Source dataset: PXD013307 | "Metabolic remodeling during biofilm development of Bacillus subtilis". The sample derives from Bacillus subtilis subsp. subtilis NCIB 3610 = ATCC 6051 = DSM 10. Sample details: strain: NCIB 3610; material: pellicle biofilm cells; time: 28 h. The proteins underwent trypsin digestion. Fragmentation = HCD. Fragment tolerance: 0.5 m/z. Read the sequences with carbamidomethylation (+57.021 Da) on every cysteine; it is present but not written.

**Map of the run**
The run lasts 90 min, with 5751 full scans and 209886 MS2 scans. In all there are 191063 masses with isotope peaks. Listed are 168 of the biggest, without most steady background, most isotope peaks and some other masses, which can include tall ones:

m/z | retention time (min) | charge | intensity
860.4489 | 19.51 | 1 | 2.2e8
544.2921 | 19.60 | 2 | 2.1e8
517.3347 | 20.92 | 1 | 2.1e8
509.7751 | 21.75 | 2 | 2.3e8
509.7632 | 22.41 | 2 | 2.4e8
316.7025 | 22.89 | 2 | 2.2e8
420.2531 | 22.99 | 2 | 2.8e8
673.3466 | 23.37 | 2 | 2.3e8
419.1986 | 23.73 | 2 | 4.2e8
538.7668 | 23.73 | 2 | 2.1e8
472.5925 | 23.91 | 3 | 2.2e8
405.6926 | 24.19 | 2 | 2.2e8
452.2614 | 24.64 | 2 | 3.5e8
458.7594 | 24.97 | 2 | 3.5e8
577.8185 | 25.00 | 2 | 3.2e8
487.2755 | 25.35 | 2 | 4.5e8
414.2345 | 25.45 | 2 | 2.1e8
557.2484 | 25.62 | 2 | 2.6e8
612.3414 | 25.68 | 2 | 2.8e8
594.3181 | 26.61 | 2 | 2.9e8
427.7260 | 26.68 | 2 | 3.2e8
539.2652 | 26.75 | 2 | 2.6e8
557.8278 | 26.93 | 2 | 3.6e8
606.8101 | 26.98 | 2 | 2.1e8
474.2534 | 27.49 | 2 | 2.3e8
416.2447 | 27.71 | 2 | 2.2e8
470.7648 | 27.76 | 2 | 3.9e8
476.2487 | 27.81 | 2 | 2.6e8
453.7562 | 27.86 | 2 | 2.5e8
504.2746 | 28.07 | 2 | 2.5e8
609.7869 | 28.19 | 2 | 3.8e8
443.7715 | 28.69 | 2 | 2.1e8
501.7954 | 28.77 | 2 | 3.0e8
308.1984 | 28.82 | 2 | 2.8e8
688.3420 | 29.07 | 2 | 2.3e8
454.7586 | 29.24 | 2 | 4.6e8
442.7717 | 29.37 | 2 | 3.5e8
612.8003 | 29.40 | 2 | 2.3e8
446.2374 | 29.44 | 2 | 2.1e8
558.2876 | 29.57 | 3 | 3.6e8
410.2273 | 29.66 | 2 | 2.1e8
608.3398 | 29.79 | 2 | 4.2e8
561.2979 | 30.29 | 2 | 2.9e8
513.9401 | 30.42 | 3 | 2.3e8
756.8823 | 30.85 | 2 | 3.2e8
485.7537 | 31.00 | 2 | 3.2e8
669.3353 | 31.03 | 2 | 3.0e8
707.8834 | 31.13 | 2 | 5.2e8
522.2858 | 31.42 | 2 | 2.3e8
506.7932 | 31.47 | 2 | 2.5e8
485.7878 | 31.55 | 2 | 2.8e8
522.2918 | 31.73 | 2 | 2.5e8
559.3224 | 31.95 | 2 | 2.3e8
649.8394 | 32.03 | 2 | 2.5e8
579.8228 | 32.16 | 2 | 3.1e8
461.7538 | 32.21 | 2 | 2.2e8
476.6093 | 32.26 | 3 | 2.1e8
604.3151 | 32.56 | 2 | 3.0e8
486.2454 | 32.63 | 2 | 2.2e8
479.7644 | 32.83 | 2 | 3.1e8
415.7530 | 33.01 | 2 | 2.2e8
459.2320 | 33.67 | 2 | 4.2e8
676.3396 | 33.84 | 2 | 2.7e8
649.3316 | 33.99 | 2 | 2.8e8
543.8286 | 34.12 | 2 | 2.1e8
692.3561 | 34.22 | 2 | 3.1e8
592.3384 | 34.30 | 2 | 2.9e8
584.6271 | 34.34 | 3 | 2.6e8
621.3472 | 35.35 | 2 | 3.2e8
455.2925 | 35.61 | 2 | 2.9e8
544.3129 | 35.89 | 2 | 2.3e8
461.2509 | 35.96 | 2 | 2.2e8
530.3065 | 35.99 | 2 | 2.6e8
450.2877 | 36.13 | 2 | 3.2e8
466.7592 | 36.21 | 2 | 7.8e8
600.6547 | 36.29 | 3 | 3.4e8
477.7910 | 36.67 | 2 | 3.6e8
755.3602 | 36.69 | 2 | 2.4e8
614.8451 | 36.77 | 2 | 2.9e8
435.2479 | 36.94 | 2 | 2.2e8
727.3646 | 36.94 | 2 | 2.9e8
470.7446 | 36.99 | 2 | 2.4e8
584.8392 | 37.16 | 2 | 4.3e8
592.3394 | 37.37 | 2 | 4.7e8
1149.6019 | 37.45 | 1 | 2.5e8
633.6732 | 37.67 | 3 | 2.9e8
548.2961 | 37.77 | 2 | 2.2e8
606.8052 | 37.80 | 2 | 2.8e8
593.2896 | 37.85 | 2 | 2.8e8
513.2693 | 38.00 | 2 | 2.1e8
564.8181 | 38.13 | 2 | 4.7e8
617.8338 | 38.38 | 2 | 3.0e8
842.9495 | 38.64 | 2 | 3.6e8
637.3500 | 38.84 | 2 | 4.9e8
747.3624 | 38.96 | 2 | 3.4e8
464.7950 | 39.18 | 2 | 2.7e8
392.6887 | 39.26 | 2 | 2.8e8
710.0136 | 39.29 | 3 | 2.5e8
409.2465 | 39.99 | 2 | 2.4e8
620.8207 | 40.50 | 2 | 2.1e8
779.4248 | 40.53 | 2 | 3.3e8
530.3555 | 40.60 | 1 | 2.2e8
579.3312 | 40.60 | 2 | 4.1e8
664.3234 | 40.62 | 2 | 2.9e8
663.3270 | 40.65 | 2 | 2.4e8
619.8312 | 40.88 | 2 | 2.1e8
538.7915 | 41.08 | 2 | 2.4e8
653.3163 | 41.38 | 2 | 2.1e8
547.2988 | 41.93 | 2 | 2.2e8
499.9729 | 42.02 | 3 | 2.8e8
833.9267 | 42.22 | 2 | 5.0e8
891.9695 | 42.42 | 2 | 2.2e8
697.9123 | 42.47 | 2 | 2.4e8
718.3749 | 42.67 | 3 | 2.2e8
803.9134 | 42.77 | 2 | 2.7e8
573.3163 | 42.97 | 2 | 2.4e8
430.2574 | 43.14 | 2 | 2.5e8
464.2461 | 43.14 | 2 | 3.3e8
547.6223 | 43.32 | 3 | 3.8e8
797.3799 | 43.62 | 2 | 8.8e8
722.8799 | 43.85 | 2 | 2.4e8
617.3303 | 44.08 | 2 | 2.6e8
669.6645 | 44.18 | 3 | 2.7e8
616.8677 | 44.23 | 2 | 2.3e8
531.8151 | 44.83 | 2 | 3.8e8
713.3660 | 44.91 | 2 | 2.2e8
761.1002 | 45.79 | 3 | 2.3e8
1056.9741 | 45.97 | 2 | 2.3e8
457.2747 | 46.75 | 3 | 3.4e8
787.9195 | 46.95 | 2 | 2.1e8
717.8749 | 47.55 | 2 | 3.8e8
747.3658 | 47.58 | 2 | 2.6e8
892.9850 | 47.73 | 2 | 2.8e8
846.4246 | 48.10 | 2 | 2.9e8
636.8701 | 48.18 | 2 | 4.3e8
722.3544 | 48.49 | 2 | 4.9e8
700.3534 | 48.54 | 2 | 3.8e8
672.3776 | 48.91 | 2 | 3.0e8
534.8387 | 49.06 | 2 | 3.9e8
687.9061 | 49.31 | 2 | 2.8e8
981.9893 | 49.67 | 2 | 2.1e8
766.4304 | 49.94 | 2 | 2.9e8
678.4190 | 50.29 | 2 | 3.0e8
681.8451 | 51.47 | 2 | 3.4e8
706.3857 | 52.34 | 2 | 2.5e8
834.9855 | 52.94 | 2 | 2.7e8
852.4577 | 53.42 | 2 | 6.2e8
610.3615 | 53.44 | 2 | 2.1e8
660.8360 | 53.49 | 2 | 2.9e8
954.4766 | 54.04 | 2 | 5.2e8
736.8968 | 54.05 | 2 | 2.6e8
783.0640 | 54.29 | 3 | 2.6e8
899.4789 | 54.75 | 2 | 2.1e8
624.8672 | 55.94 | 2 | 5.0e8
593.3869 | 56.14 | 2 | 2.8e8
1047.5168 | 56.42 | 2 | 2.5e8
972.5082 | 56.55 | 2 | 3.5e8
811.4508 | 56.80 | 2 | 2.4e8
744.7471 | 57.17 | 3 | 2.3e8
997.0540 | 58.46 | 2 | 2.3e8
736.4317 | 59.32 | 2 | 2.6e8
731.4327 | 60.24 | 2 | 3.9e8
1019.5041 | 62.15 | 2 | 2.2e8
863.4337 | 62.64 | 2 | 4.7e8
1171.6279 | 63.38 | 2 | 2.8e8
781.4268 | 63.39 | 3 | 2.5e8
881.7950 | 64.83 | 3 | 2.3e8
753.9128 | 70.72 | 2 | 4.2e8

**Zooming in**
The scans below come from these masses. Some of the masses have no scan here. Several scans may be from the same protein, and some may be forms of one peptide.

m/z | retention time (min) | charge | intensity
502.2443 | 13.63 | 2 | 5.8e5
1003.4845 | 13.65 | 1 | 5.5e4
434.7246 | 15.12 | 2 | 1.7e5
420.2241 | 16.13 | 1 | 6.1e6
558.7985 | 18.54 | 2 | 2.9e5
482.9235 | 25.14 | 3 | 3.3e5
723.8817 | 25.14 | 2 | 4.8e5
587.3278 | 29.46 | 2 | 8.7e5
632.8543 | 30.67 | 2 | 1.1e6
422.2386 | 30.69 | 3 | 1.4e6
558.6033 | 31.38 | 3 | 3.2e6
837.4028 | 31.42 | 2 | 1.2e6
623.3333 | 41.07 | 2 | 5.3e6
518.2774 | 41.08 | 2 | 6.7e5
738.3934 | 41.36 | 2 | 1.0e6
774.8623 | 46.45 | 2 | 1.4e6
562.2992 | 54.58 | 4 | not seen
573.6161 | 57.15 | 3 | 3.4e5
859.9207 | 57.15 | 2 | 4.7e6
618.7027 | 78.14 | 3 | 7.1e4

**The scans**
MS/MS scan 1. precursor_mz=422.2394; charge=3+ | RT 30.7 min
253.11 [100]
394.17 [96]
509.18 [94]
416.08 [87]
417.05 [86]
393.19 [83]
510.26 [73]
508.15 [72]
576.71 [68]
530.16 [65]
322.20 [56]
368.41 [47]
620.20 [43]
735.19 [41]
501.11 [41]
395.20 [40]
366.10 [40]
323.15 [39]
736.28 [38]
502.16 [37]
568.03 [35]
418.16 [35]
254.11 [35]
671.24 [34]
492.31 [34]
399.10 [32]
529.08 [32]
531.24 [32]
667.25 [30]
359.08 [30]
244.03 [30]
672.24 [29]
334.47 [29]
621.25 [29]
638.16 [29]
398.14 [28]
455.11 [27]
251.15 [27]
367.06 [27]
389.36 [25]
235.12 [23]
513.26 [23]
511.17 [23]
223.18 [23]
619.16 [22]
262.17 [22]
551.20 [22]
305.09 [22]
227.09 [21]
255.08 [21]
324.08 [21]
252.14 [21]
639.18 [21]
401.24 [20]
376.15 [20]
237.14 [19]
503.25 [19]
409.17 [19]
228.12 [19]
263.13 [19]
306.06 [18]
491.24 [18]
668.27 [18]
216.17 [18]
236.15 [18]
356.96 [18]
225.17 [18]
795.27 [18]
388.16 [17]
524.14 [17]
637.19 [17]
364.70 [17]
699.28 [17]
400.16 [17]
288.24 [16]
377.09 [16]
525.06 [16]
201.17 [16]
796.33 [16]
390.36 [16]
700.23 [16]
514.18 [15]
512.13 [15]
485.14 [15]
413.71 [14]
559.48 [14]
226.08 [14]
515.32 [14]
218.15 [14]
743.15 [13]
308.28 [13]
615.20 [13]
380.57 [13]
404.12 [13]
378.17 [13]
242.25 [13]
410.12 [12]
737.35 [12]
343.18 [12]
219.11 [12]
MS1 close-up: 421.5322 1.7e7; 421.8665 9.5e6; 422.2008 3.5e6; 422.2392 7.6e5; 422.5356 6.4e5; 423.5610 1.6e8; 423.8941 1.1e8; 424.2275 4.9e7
Call: INELQHEILR
Certainty: very high
Fragment matches: y2 = 288.24, y5++ = 334.47, b6++ = 368.41, y3 = 401.24, y4 = 530.16, y9++ = 576.71, y5 = 667.25

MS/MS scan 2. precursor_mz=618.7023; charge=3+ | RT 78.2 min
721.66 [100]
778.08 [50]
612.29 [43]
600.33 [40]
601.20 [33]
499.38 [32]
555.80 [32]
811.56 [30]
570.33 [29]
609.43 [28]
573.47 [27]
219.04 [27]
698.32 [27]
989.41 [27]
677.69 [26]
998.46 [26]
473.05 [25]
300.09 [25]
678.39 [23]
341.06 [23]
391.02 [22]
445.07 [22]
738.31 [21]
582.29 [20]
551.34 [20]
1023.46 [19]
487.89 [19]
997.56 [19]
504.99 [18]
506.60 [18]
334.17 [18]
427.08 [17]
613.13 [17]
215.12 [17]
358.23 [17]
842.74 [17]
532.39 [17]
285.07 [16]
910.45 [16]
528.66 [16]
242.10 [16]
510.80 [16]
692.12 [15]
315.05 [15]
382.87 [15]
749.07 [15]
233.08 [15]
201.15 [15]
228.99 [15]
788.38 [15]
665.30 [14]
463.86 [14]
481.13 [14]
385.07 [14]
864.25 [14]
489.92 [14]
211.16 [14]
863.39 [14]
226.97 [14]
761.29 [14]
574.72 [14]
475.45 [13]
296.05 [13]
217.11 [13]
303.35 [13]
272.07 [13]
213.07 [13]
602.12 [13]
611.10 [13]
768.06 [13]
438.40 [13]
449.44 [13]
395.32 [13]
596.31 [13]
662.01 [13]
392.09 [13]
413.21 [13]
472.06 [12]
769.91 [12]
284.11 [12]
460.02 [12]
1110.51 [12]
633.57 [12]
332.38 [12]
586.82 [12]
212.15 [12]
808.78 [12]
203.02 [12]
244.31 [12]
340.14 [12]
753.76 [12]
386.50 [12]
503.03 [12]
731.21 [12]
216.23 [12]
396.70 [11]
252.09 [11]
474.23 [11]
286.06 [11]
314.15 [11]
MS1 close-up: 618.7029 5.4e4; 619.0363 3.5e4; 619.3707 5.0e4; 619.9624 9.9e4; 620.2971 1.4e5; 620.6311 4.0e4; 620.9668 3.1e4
Call: KLGKACGIEVGAAAVAIIL
Certainty: high
Fragment matches: b2 = 242.10, y3 = 358.23, b16++ = 749.07, y16++ = 778.08

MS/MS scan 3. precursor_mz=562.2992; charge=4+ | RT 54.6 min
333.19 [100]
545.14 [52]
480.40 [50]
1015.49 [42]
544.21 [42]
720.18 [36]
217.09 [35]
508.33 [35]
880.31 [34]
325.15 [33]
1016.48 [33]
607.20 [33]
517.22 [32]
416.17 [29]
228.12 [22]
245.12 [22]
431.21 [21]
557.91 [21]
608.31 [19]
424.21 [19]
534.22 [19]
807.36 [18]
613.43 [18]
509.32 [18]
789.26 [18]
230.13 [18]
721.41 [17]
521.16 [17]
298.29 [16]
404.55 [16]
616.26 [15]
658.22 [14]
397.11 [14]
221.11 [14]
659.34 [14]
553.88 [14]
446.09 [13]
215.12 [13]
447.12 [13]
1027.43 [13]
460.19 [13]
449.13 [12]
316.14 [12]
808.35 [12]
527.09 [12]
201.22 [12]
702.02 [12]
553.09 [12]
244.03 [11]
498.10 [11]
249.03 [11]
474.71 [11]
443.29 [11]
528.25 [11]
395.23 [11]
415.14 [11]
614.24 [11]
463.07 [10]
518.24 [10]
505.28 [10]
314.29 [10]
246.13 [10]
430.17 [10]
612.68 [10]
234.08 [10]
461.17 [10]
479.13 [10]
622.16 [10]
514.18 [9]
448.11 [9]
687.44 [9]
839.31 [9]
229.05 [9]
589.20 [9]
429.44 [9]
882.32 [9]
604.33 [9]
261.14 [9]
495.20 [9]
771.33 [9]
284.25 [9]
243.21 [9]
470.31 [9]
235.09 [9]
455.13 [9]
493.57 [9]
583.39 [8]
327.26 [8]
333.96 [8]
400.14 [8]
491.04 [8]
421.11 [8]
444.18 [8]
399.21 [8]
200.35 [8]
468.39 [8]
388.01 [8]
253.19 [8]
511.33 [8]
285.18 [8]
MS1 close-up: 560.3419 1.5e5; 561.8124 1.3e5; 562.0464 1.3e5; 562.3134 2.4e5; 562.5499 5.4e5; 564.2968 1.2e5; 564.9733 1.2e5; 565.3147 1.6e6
Call: KDESFLSPVQVPFIHWTSK picked at isotope +1
Certainty: very high
Fragment matches: y2 = 234.08, b2 = 244.03, b4 = 460.19, y12+++ = 480.40, y8++ = 508.33, y4 = 521.16, b5-H2O = 589.20, b5 = 607.20, y5 = 658.22, y12++ or b6 = 720.18, y6 = 771.33, b7 = 807.36, b7 iso1 = 808.35, y8 = 1015.49, y8 iso1 = 1016.48

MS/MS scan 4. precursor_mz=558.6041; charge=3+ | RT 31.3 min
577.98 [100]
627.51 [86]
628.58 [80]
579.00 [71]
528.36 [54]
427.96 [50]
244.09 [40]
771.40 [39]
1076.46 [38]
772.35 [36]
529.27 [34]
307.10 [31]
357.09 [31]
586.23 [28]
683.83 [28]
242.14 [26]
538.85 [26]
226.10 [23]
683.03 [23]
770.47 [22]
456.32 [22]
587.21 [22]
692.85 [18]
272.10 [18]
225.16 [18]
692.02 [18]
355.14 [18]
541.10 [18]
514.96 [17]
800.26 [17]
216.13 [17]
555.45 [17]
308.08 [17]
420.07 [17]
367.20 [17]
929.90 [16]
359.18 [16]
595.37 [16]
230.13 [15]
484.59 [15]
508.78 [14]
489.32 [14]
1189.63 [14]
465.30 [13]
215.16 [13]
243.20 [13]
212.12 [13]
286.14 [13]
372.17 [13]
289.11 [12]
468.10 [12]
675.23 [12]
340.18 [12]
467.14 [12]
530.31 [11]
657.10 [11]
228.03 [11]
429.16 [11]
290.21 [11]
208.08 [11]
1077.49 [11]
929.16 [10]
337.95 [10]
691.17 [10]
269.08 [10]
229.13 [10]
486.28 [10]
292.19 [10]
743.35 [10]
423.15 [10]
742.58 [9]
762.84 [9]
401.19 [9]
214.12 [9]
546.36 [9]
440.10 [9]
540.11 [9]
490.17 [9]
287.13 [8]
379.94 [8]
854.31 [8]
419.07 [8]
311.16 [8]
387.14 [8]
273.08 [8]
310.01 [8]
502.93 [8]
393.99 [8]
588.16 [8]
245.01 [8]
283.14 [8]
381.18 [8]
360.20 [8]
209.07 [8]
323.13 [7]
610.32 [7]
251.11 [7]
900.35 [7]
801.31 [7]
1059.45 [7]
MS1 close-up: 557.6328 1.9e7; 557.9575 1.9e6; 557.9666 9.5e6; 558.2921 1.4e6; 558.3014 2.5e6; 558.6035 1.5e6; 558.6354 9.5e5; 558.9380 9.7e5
Call: IQNEIFENEHICK
Certainty: very high
Fragment matches: a2 = 214.12, b2 = 242.14, y2-H2O = 289.11, y2 = 307.10, y3 = 420.07, y7++ = 465.30, y8++ = 538.85, y9++ = 595.37, b10++ = 627.51, y6 = 800.26, y6 iso1 = 801.31, y8-NH3 = 1059.45, y8 = 1076.46, y8 iso1 = 1077.49, y9 = 1189.63

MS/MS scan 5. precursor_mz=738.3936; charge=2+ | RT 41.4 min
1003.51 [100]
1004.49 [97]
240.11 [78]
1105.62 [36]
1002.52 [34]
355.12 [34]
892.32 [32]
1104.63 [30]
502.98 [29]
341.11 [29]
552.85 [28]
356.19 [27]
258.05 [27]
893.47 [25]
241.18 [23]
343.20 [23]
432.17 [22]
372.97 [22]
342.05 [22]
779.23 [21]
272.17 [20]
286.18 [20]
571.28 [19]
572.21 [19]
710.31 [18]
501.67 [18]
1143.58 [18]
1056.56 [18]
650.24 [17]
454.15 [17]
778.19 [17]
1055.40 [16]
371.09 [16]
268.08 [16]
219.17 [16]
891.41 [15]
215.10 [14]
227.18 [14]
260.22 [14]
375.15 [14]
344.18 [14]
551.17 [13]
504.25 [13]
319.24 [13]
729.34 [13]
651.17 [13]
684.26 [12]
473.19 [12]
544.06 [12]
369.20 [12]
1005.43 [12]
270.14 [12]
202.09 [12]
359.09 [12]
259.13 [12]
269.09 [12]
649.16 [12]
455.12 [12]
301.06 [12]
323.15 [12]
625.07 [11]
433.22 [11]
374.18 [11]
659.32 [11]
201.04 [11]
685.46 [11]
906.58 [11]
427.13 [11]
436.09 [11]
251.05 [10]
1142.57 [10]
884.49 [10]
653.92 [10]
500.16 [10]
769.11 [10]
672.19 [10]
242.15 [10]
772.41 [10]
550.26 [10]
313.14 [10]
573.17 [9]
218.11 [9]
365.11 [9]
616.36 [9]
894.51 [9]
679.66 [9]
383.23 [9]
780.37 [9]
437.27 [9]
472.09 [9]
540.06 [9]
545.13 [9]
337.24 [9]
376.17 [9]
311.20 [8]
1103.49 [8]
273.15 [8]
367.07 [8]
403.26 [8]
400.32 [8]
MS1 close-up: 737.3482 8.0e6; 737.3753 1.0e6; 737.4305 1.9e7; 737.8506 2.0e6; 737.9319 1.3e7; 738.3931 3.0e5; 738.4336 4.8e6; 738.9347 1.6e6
Call: LIESM(+15.99)NINIGDLK
Certainty: high
Fragment matches: b2 = 227.18, y2 = 260.22, y3 = 375.15, y4 = 432.17, y6 = 659.32, prec-H2O++ = 729.34, y7 = 772.41

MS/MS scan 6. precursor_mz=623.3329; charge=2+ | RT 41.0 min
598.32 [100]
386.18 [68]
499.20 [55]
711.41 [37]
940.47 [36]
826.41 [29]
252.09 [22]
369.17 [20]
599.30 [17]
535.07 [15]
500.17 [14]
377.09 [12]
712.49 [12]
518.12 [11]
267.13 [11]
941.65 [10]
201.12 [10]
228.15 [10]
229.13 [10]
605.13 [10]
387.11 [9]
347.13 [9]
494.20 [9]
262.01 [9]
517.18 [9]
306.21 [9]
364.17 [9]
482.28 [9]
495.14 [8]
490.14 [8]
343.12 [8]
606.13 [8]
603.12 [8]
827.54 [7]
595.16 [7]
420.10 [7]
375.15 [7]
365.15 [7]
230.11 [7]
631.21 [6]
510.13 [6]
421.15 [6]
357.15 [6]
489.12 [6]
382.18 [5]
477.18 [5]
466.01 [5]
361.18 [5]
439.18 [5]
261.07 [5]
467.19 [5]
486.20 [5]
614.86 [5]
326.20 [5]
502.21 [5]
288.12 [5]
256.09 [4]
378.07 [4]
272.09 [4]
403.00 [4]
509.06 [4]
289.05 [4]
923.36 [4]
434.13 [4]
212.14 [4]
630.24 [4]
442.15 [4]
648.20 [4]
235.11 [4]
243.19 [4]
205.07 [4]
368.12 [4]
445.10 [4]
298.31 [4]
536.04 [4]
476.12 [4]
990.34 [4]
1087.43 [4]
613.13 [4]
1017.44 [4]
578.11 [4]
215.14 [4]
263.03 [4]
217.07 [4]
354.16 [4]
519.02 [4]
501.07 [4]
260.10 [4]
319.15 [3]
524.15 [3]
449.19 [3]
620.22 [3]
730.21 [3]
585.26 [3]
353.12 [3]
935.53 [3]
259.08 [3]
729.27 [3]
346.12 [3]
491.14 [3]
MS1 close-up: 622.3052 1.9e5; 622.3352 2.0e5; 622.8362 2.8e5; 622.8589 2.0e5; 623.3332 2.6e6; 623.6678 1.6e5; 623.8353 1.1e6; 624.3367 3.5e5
Call: TGFNDIVLPNR
Certainty: very high
Fragment matches: y2-NH3 = 272.09, b3-H2O = 288.12, b3 = 306.21, y3-H2O = 368.12, y3-NH3 = 369.17, y3 = 386.18, y3 iso1 = 387.11, b4 = 420.10, y4-NH3 = 482.28, y4 = 499.20, y4 iso1 = 500.17, b5-H2O = 517.18, b5-NH3 = 518.12, b5-NH3 iso1 = 519.02, b5 = 535.07, b5 iso1 = 536.04, y5 = 598.32, y5 iso1 = 599.30, b6-H2O = 630.24, b6-NH3 = 631.21, b6 = 648.20, y6 = 711.41, y6 iso1 = 712.49, b7-H2O = 729.27, y7 = 826.41, y7 iso1 = 827.54, y8 = 940.47, y8 iso1 = 941.65

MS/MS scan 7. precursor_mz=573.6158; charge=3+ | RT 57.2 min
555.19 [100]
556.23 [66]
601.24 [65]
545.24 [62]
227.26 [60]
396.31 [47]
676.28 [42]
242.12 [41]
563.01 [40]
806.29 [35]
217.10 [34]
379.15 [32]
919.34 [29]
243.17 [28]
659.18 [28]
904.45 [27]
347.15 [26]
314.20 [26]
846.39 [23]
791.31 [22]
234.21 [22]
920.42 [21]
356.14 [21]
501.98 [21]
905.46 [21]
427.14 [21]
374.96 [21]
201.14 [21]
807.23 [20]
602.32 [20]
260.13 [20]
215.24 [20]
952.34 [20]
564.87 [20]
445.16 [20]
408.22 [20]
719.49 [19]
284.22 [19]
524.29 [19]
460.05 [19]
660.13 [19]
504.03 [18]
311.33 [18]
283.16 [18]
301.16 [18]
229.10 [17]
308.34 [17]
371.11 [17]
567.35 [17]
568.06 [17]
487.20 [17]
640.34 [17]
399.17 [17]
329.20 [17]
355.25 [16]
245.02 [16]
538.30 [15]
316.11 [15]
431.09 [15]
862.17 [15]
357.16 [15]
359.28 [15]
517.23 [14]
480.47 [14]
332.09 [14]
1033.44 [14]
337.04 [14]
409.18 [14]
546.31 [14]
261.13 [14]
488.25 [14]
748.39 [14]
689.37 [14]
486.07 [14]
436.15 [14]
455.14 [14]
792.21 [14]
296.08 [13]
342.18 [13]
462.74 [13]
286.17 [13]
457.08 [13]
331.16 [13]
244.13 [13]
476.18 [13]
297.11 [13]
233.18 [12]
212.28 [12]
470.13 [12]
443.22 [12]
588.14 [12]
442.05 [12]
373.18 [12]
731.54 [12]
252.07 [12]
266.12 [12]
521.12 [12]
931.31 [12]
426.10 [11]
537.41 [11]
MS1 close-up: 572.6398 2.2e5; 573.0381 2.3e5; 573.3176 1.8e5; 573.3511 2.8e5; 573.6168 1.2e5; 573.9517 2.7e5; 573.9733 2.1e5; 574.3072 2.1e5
Call: FYEDIVGFFPEEVK
Certainty: very high
Fragment matches: a2 = 283.16, b4 = 555.19, y5 = 601.24, y5 iso1 = 602.32, y11++ or a5 = 640.34, y6 = 748.39, y8 = 952.34

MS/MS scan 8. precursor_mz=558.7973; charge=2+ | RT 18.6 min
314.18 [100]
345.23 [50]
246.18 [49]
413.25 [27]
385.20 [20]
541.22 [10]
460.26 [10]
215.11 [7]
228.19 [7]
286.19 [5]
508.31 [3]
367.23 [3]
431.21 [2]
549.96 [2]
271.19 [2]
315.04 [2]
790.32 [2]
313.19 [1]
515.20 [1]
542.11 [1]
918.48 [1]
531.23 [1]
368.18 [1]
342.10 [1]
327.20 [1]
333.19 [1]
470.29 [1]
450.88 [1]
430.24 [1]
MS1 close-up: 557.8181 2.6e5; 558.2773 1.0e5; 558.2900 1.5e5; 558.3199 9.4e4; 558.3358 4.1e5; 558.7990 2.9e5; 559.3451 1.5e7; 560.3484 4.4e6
Call: TPQSTSPVTAK
Certainty: high
Fragment matches: y10++ = 508.31, prec-H2O++ = 549.96

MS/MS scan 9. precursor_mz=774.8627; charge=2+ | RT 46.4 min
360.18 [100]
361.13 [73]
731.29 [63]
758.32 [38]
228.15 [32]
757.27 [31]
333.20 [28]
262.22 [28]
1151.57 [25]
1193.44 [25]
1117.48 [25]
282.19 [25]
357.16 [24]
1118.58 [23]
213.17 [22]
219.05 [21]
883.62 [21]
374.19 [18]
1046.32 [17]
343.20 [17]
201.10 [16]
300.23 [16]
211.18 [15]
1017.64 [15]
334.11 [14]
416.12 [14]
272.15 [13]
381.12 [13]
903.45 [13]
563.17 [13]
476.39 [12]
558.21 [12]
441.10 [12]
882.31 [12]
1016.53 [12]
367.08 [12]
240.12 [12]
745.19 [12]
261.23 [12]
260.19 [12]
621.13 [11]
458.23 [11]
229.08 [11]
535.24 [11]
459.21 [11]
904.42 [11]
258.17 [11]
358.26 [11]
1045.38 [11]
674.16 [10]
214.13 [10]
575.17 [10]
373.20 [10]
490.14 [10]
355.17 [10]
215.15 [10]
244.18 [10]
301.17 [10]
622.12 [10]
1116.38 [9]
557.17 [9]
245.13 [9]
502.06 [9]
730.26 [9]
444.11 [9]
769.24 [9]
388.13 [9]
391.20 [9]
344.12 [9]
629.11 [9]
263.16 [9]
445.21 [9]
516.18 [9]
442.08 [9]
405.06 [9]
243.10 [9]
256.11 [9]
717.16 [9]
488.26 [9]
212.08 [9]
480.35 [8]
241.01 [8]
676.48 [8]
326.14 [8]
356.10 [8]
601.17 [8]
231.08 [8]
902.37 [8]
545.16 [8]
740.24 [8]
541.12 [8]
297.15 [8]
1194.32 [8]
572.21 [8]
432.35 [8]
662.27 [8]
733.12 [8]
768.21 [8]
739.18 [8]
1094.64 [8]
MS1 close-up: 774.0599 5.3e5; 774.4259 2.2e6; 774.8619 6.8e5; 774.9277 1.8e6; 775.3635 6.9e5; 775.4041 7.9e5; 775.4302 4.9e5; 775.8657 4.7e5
Call: VQEFYNFMVESR
Certainty: high
Fragment matches: b2-NH3 = 211.18, b2 = 228.15, y2 = 262.22, b3 = 357.16, y3-H2O = 373.20, y3-NH3 = 374.19, y3 = 391.20, y4 = 490.14, y5 = 621.13, y6 = 768.21, y7 = 882.31, y8 = 1045.38

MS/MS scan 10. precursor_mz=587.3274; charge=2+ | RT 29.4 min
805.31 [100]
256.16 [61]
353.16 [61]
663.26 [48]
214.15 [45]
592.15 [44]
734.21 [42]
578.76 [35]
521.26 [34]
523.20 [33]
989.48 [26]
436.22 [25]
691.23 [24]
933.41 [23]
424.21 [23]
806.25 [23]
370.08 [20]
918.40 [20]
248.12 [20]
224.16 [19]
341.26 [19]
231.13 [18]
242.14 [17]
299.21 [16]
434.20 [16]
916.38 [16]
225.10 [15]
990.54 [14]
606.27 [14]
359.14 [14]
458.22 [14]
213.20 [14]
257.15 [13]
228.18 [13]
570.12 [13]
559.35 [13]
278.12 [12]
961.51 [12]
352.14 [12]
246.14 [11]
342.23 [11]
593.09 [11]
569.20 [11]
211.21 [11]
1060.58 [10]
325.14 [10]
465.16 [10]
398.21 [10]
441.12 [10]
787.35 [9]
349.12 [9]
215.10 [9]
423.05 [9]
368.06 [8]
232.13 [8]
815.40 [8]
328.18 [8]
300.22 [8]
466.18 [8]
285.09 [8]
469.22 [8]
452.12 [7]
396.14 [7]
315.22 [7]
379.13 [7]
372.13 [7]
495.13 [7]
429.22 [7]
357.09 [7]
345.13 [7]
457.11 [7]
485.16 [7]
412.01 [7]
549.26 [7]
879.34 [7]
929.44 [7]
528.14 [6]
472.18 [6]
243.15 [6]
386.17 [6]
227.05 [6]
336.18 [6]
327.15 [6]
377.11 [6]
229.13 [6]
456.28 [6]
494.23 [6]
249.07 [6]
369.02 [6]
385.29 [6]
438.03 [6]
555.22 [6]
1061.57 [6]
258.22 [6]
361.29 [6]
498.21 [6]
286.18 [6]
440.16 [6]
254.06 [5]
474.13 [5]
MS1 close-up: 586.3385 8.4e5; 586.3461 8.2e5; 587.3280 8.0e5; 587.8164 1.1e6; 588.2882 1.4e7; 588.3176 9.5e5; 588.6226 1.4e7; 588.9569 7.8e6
Call: LAAINVASGETK
Certainty: very high
Fragment matches: a3 = 228.18, y2-NH3 = 231.13, y2 = 248.12, b3 = 256.16, a4 = 341.26, y3-H2O = 359.14, y3 = 377.11, y4 = 434.20, b5-H2O = 465.16, y5 = 521.26, prec-H2O++ = 578.76, y6 = 592.15, y6 iso1 = 593.09, y7 = 691.23, y8-H2O = 787.35, y8 = 805.31, y8 iso1 = 806.25, y9 = 918.40, y10 = 989.48, y10 iso1 = 990.54, y11 = 1060.58, y11 iso1 = 1061.57

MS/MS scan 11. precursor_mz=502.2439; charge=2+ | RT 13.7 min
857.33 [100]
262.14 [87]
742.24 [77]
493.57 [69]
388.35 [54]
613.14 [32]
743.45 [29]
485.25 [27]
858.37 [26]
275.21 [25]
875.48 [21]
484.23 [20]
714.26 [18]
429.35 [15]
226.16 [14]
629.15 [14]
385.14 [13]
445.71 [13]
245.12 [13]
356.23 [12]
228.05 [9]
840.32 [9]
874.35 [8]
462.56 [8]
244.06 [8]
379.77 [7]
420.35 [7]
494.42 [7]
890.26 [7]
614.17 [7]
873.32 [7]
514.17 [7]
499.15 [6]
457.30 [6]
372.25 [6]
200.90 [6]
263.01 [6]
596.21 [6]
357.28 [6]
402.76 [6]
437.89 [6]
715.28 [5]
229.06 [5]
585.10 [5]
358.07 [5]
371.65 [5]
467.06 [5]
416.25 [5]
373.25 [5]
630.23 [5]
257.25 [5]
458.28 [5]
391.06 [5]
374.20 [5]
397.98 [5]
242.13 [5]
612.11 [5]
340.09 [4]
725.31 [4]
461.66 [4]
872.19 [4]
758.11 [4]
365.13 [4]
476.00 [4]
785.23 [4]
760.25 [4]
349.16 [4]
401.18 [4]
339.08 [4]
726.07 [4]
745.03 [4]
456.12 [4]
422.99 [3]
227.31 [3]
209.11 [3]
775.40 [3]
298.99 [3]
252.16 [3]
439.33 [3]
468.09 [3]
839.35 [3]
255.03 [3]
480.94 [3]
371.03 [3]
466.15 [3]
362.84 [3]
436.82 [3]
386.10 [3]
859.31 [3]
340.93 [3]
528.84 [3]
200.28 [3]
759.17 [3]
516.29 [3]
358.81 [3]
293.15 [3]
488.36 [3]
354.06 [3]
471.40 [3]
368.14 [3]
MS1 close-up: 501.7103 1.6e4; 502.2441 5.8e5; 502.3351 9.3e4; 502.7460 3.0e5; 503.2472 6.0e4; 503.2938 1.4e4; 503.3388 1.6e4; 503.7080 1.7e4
Call: LDRNNEDK
Certainty: very high
Fragment matches: y2-NH3 = 245.12, y2 = 262.14, b3-NH3 = 368.14, b3 = 385.14, b3 iso1 = 386.10, y6++ = 388.35, y3 = 391.06, b7++ = 429.35, y7++ = 445.71, prec-H2O++ = 493.57, b4 = 499.15, b5-NH3 = 596.21, b5 = 613.14, b5 iso1 = 614.17, a6 = 714.26, b6 = 742.24, b7-H2O = 839.35, b7-NH3 = 840.32, b7 = 857.33, b7 iso1 = 858.37, y7-NH3 = 873.32

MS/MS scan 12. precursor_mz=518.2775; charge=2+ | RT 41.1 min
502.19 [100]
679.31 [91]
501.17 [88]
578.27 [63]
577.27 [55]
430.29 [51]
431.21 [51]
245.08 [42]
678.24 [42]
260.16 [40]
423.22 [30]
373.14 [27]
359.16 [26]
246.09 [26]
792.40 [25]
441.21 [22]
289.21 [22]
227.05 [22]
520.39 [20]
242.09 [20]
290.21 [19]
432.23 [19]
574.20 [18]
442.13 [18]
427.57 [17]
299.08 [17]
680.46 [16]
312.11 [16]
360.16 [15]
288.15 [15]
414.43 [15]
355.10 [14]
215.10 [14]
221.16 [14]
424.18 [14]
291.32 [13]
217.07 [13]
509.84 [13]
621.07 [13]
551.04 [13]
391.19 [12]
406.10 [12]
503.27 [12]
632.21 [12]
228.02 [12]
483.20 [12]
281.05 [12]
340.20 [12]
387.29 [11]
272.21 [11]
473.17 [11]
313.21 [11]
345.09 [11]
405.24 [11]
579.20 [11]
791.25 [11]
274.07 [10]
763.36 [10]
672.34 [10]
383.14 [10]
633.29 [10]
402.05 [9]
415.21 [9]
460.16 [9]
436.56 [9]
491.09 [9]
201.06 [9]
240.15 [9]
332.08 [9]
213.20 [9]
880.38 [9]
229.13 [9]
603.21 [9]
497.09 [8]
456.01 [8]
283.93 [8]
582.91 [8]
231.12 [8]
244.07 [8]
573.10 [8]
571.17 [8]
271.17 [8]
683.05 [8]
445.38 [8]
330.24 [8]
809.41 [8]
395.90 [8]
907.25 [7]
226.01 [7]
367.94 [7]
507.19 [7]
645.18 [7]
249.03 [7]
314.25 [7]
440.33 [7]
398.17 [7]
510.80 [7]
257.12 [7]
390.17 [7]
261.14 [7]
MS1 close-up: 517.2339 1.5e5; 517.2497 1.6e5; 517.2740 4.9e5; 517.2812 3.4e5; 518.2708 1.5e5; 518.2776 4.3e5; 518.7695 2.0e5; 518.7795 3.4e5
Call: EDITFAALR
Certainty: very high
Fragment matches: a2 = 217.07, b2-H2O = 227.05, b2 = 245.08, y2-NH3 = 271.17, y2 = 288.15, a3 = 330.24, y3 = 359.16, y4 = 430.29, b4-H2O = 441.21, y5 = 577.27, y6 = 678.24, y7 = 791.25

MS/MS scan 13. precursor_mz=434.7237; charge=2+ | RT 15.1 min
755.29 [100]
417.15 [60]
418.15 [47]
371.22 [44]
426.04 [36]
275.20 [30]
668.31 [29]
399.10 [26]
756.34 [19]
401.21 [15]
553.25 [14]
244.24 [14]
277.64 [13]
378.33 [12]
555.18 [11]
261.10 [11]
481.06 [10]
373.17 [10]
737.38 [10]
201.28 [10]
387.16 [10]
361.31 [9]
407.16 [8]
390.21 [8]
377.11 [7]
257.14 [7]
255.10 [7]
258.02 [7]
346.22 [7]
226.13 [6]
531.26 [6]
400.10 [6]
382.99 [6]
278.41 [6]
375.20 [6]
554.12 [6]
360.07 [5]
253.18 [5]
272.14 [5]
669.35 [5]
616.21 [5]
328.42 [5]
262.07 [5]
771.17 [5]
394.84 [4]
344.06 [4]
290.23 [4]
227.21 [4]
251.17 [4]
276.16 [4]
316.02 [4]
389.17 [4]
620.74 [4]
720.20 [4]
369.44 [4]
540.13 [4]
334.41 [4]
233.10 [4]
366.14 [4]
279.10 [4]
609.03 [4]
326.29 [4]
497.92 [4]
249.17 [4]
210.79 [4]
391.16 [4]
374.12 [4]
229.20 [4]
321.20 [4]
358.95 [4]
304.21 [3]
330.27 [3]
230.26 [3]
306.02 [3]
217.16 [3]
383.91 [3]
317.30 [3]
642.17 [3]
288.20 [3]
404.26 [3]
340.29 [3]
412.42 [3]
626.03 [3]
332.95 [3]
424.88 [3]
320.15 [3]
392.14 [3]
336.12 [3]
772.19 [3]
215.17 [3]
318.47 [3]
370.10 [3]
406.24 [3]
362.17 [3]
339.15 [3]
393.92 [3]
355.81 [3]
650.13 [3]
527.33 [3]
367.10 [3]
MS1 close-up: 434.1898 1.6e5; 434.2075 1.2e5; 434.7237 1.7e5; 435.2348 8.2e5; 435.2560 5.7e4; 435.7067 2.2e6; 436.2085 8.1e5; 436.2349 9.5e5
Call: ISDYDKK
Certainty: high
Fragment matches: b2 = 201.28, y2 = 275.20, y4++ = 277.64, y3-NH3 = 373.17, y3-NH3 iso1 = 374.12, y6++ = 378.33, y3 = 390.21, prec-H2O++ = 426.04, y4 = 553.25, y4 iso1 = 554.12, y5 = 668.31, y5 iso1 = 669.35, y6-H2O = 737.38, y6 = 755.29, y6 iso1 = 756.34

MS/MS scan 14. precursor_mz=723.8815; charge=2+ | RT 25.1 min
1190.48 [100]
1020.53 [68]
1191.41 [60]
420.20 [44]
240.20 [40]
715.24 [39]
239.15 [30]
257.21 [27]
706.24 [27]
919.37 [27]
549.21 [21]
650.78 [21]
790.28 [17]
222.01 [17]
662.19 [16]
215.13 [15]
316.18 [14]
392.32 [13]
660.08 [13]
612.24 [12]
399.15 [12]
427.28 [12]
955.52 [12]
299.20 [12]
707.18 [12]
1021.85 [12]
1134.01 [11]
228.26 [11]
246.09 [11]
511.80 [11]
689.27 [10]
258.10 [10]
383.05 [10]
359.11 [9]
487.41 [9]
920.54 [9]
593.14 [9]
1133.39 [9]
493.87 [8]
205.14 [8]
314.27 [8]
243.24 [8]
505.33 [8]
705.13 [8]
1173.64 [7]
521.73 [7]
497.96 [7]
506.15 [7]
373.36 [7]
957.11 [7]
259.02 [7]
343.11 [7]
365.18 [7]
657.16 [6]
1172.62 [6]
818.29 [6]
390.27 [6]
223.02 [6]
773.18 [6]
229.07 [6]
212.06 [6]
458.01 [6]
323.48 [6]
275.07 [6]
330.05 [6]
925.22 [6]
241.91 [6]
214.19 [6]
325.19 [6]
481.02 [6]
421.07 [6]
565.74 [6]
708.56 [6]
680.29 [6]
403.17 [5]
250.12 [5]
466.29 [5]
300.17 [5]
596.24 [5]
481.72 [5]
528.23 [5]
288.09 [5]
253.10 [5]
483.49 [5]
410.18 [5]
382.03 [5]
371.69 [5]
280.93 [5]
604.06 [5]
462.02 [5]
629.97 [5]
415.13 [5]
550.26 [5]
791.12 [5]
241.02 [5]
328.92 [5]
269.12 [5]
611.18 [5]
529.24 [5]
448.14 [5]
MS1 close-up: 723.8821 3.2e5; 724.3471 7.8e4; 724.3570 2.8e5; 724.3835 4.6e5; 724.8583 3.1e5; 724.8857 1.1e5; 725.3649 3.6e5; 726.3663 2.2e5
Call: KQGLTEQLESSAR
Certainty: very high
Fragment matches: b2-H2O = 239.15, b2-NH3 = 240.20, y2 = 246.09, b2 = 257.21, b3 = 314.27, y3-NH3 = 316.18, a4 = 399.15, y4-NH3 = 403.17, b4-NH3 = 410.18, y4 = 420.20, y4 iso1 = 421.07, b4 = 427.28, b5 = 528.23, y5 = 549.21, y5 iso1 = 550.26, b6 = 657.16, y12++ = 660.08, y6 = 662.19, prec-H2O++ = 715.24, y7 = 790.28, y7 iso1 = 791.12, y8 = 919.37, y8 iso1 = 920.54, y9 = 1020.53, y10 = 1133.39, y11-H2O = 1172.62, y11 = 1190.48, y11 iso1 = 1191.41

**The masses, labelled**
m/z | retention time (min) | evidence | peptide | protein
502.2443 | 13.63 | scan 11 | LDRNNEDK | yydD
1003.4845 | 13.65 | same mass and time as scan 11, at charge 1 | LDRNNEDK | yydD
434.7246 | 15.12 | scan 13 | ISDYDKK | yydD
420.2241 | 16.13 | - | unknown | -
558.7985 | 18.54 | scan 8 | TPQSTSPVTAK | yqgU
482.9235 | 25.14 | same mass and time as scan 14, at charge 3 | KQGLTEQLESSAR | yydD
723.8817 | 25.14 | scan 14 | KQGLTEQLESSAR | yydD
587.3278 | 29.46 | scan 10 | LAAINVASGETK | yqgU
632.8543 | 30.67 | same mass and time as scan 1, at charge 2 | INELQHEILR | yydD
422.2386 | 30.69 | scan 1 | INELQHEILR | yydD
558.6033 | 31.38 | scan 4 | IQNEIFENEHICK | yydD
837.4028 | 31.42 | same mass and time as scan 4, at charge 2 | IQNEIFENEHICK | yydD
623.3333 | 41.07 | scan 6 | TGFNDIVLPNR | yydD
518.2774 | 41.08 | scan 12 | EDITFAALR | yydD
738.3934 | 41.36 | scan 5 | LIESM(+15.99)NINIGDLK | yydD
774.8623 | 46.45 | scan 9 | VQEFYNFMVESR | yydD
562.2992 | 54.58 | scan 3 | KDESFLSPVQVPFIHWTSK picked at isotope +1 | yqgU
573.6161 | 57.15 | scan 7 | FYEDIVGFFPEEVK | yydD
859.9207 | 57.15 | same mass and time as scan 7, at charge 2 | FYEDIVGFFPEEVK | yydD
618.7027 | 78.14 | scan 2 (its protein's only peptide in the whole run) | KLGKACGIEVGAAAVAIIL | rulS (rests on one peptide)

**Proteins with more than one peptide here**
- Scans 1, 4, 5, 6, 7, 9, 11, 12, 13 and 14: 10 peptides of Uncharacterized protein YydD (yydD, Q45598). These scans cover residues 139-147, 156-166, 205-217, 260-272, 297-310, 316-327, 349-361, 393-399, 406-415 and 571-578 of its 586 residues.
- Scans 3, 8 and 10: 3 peptides of Uncharacterized lipoprotein YqgU (yqgU, P54498). These scans cover residues 169-187, 248-258 and 294-305 of its 353 residues.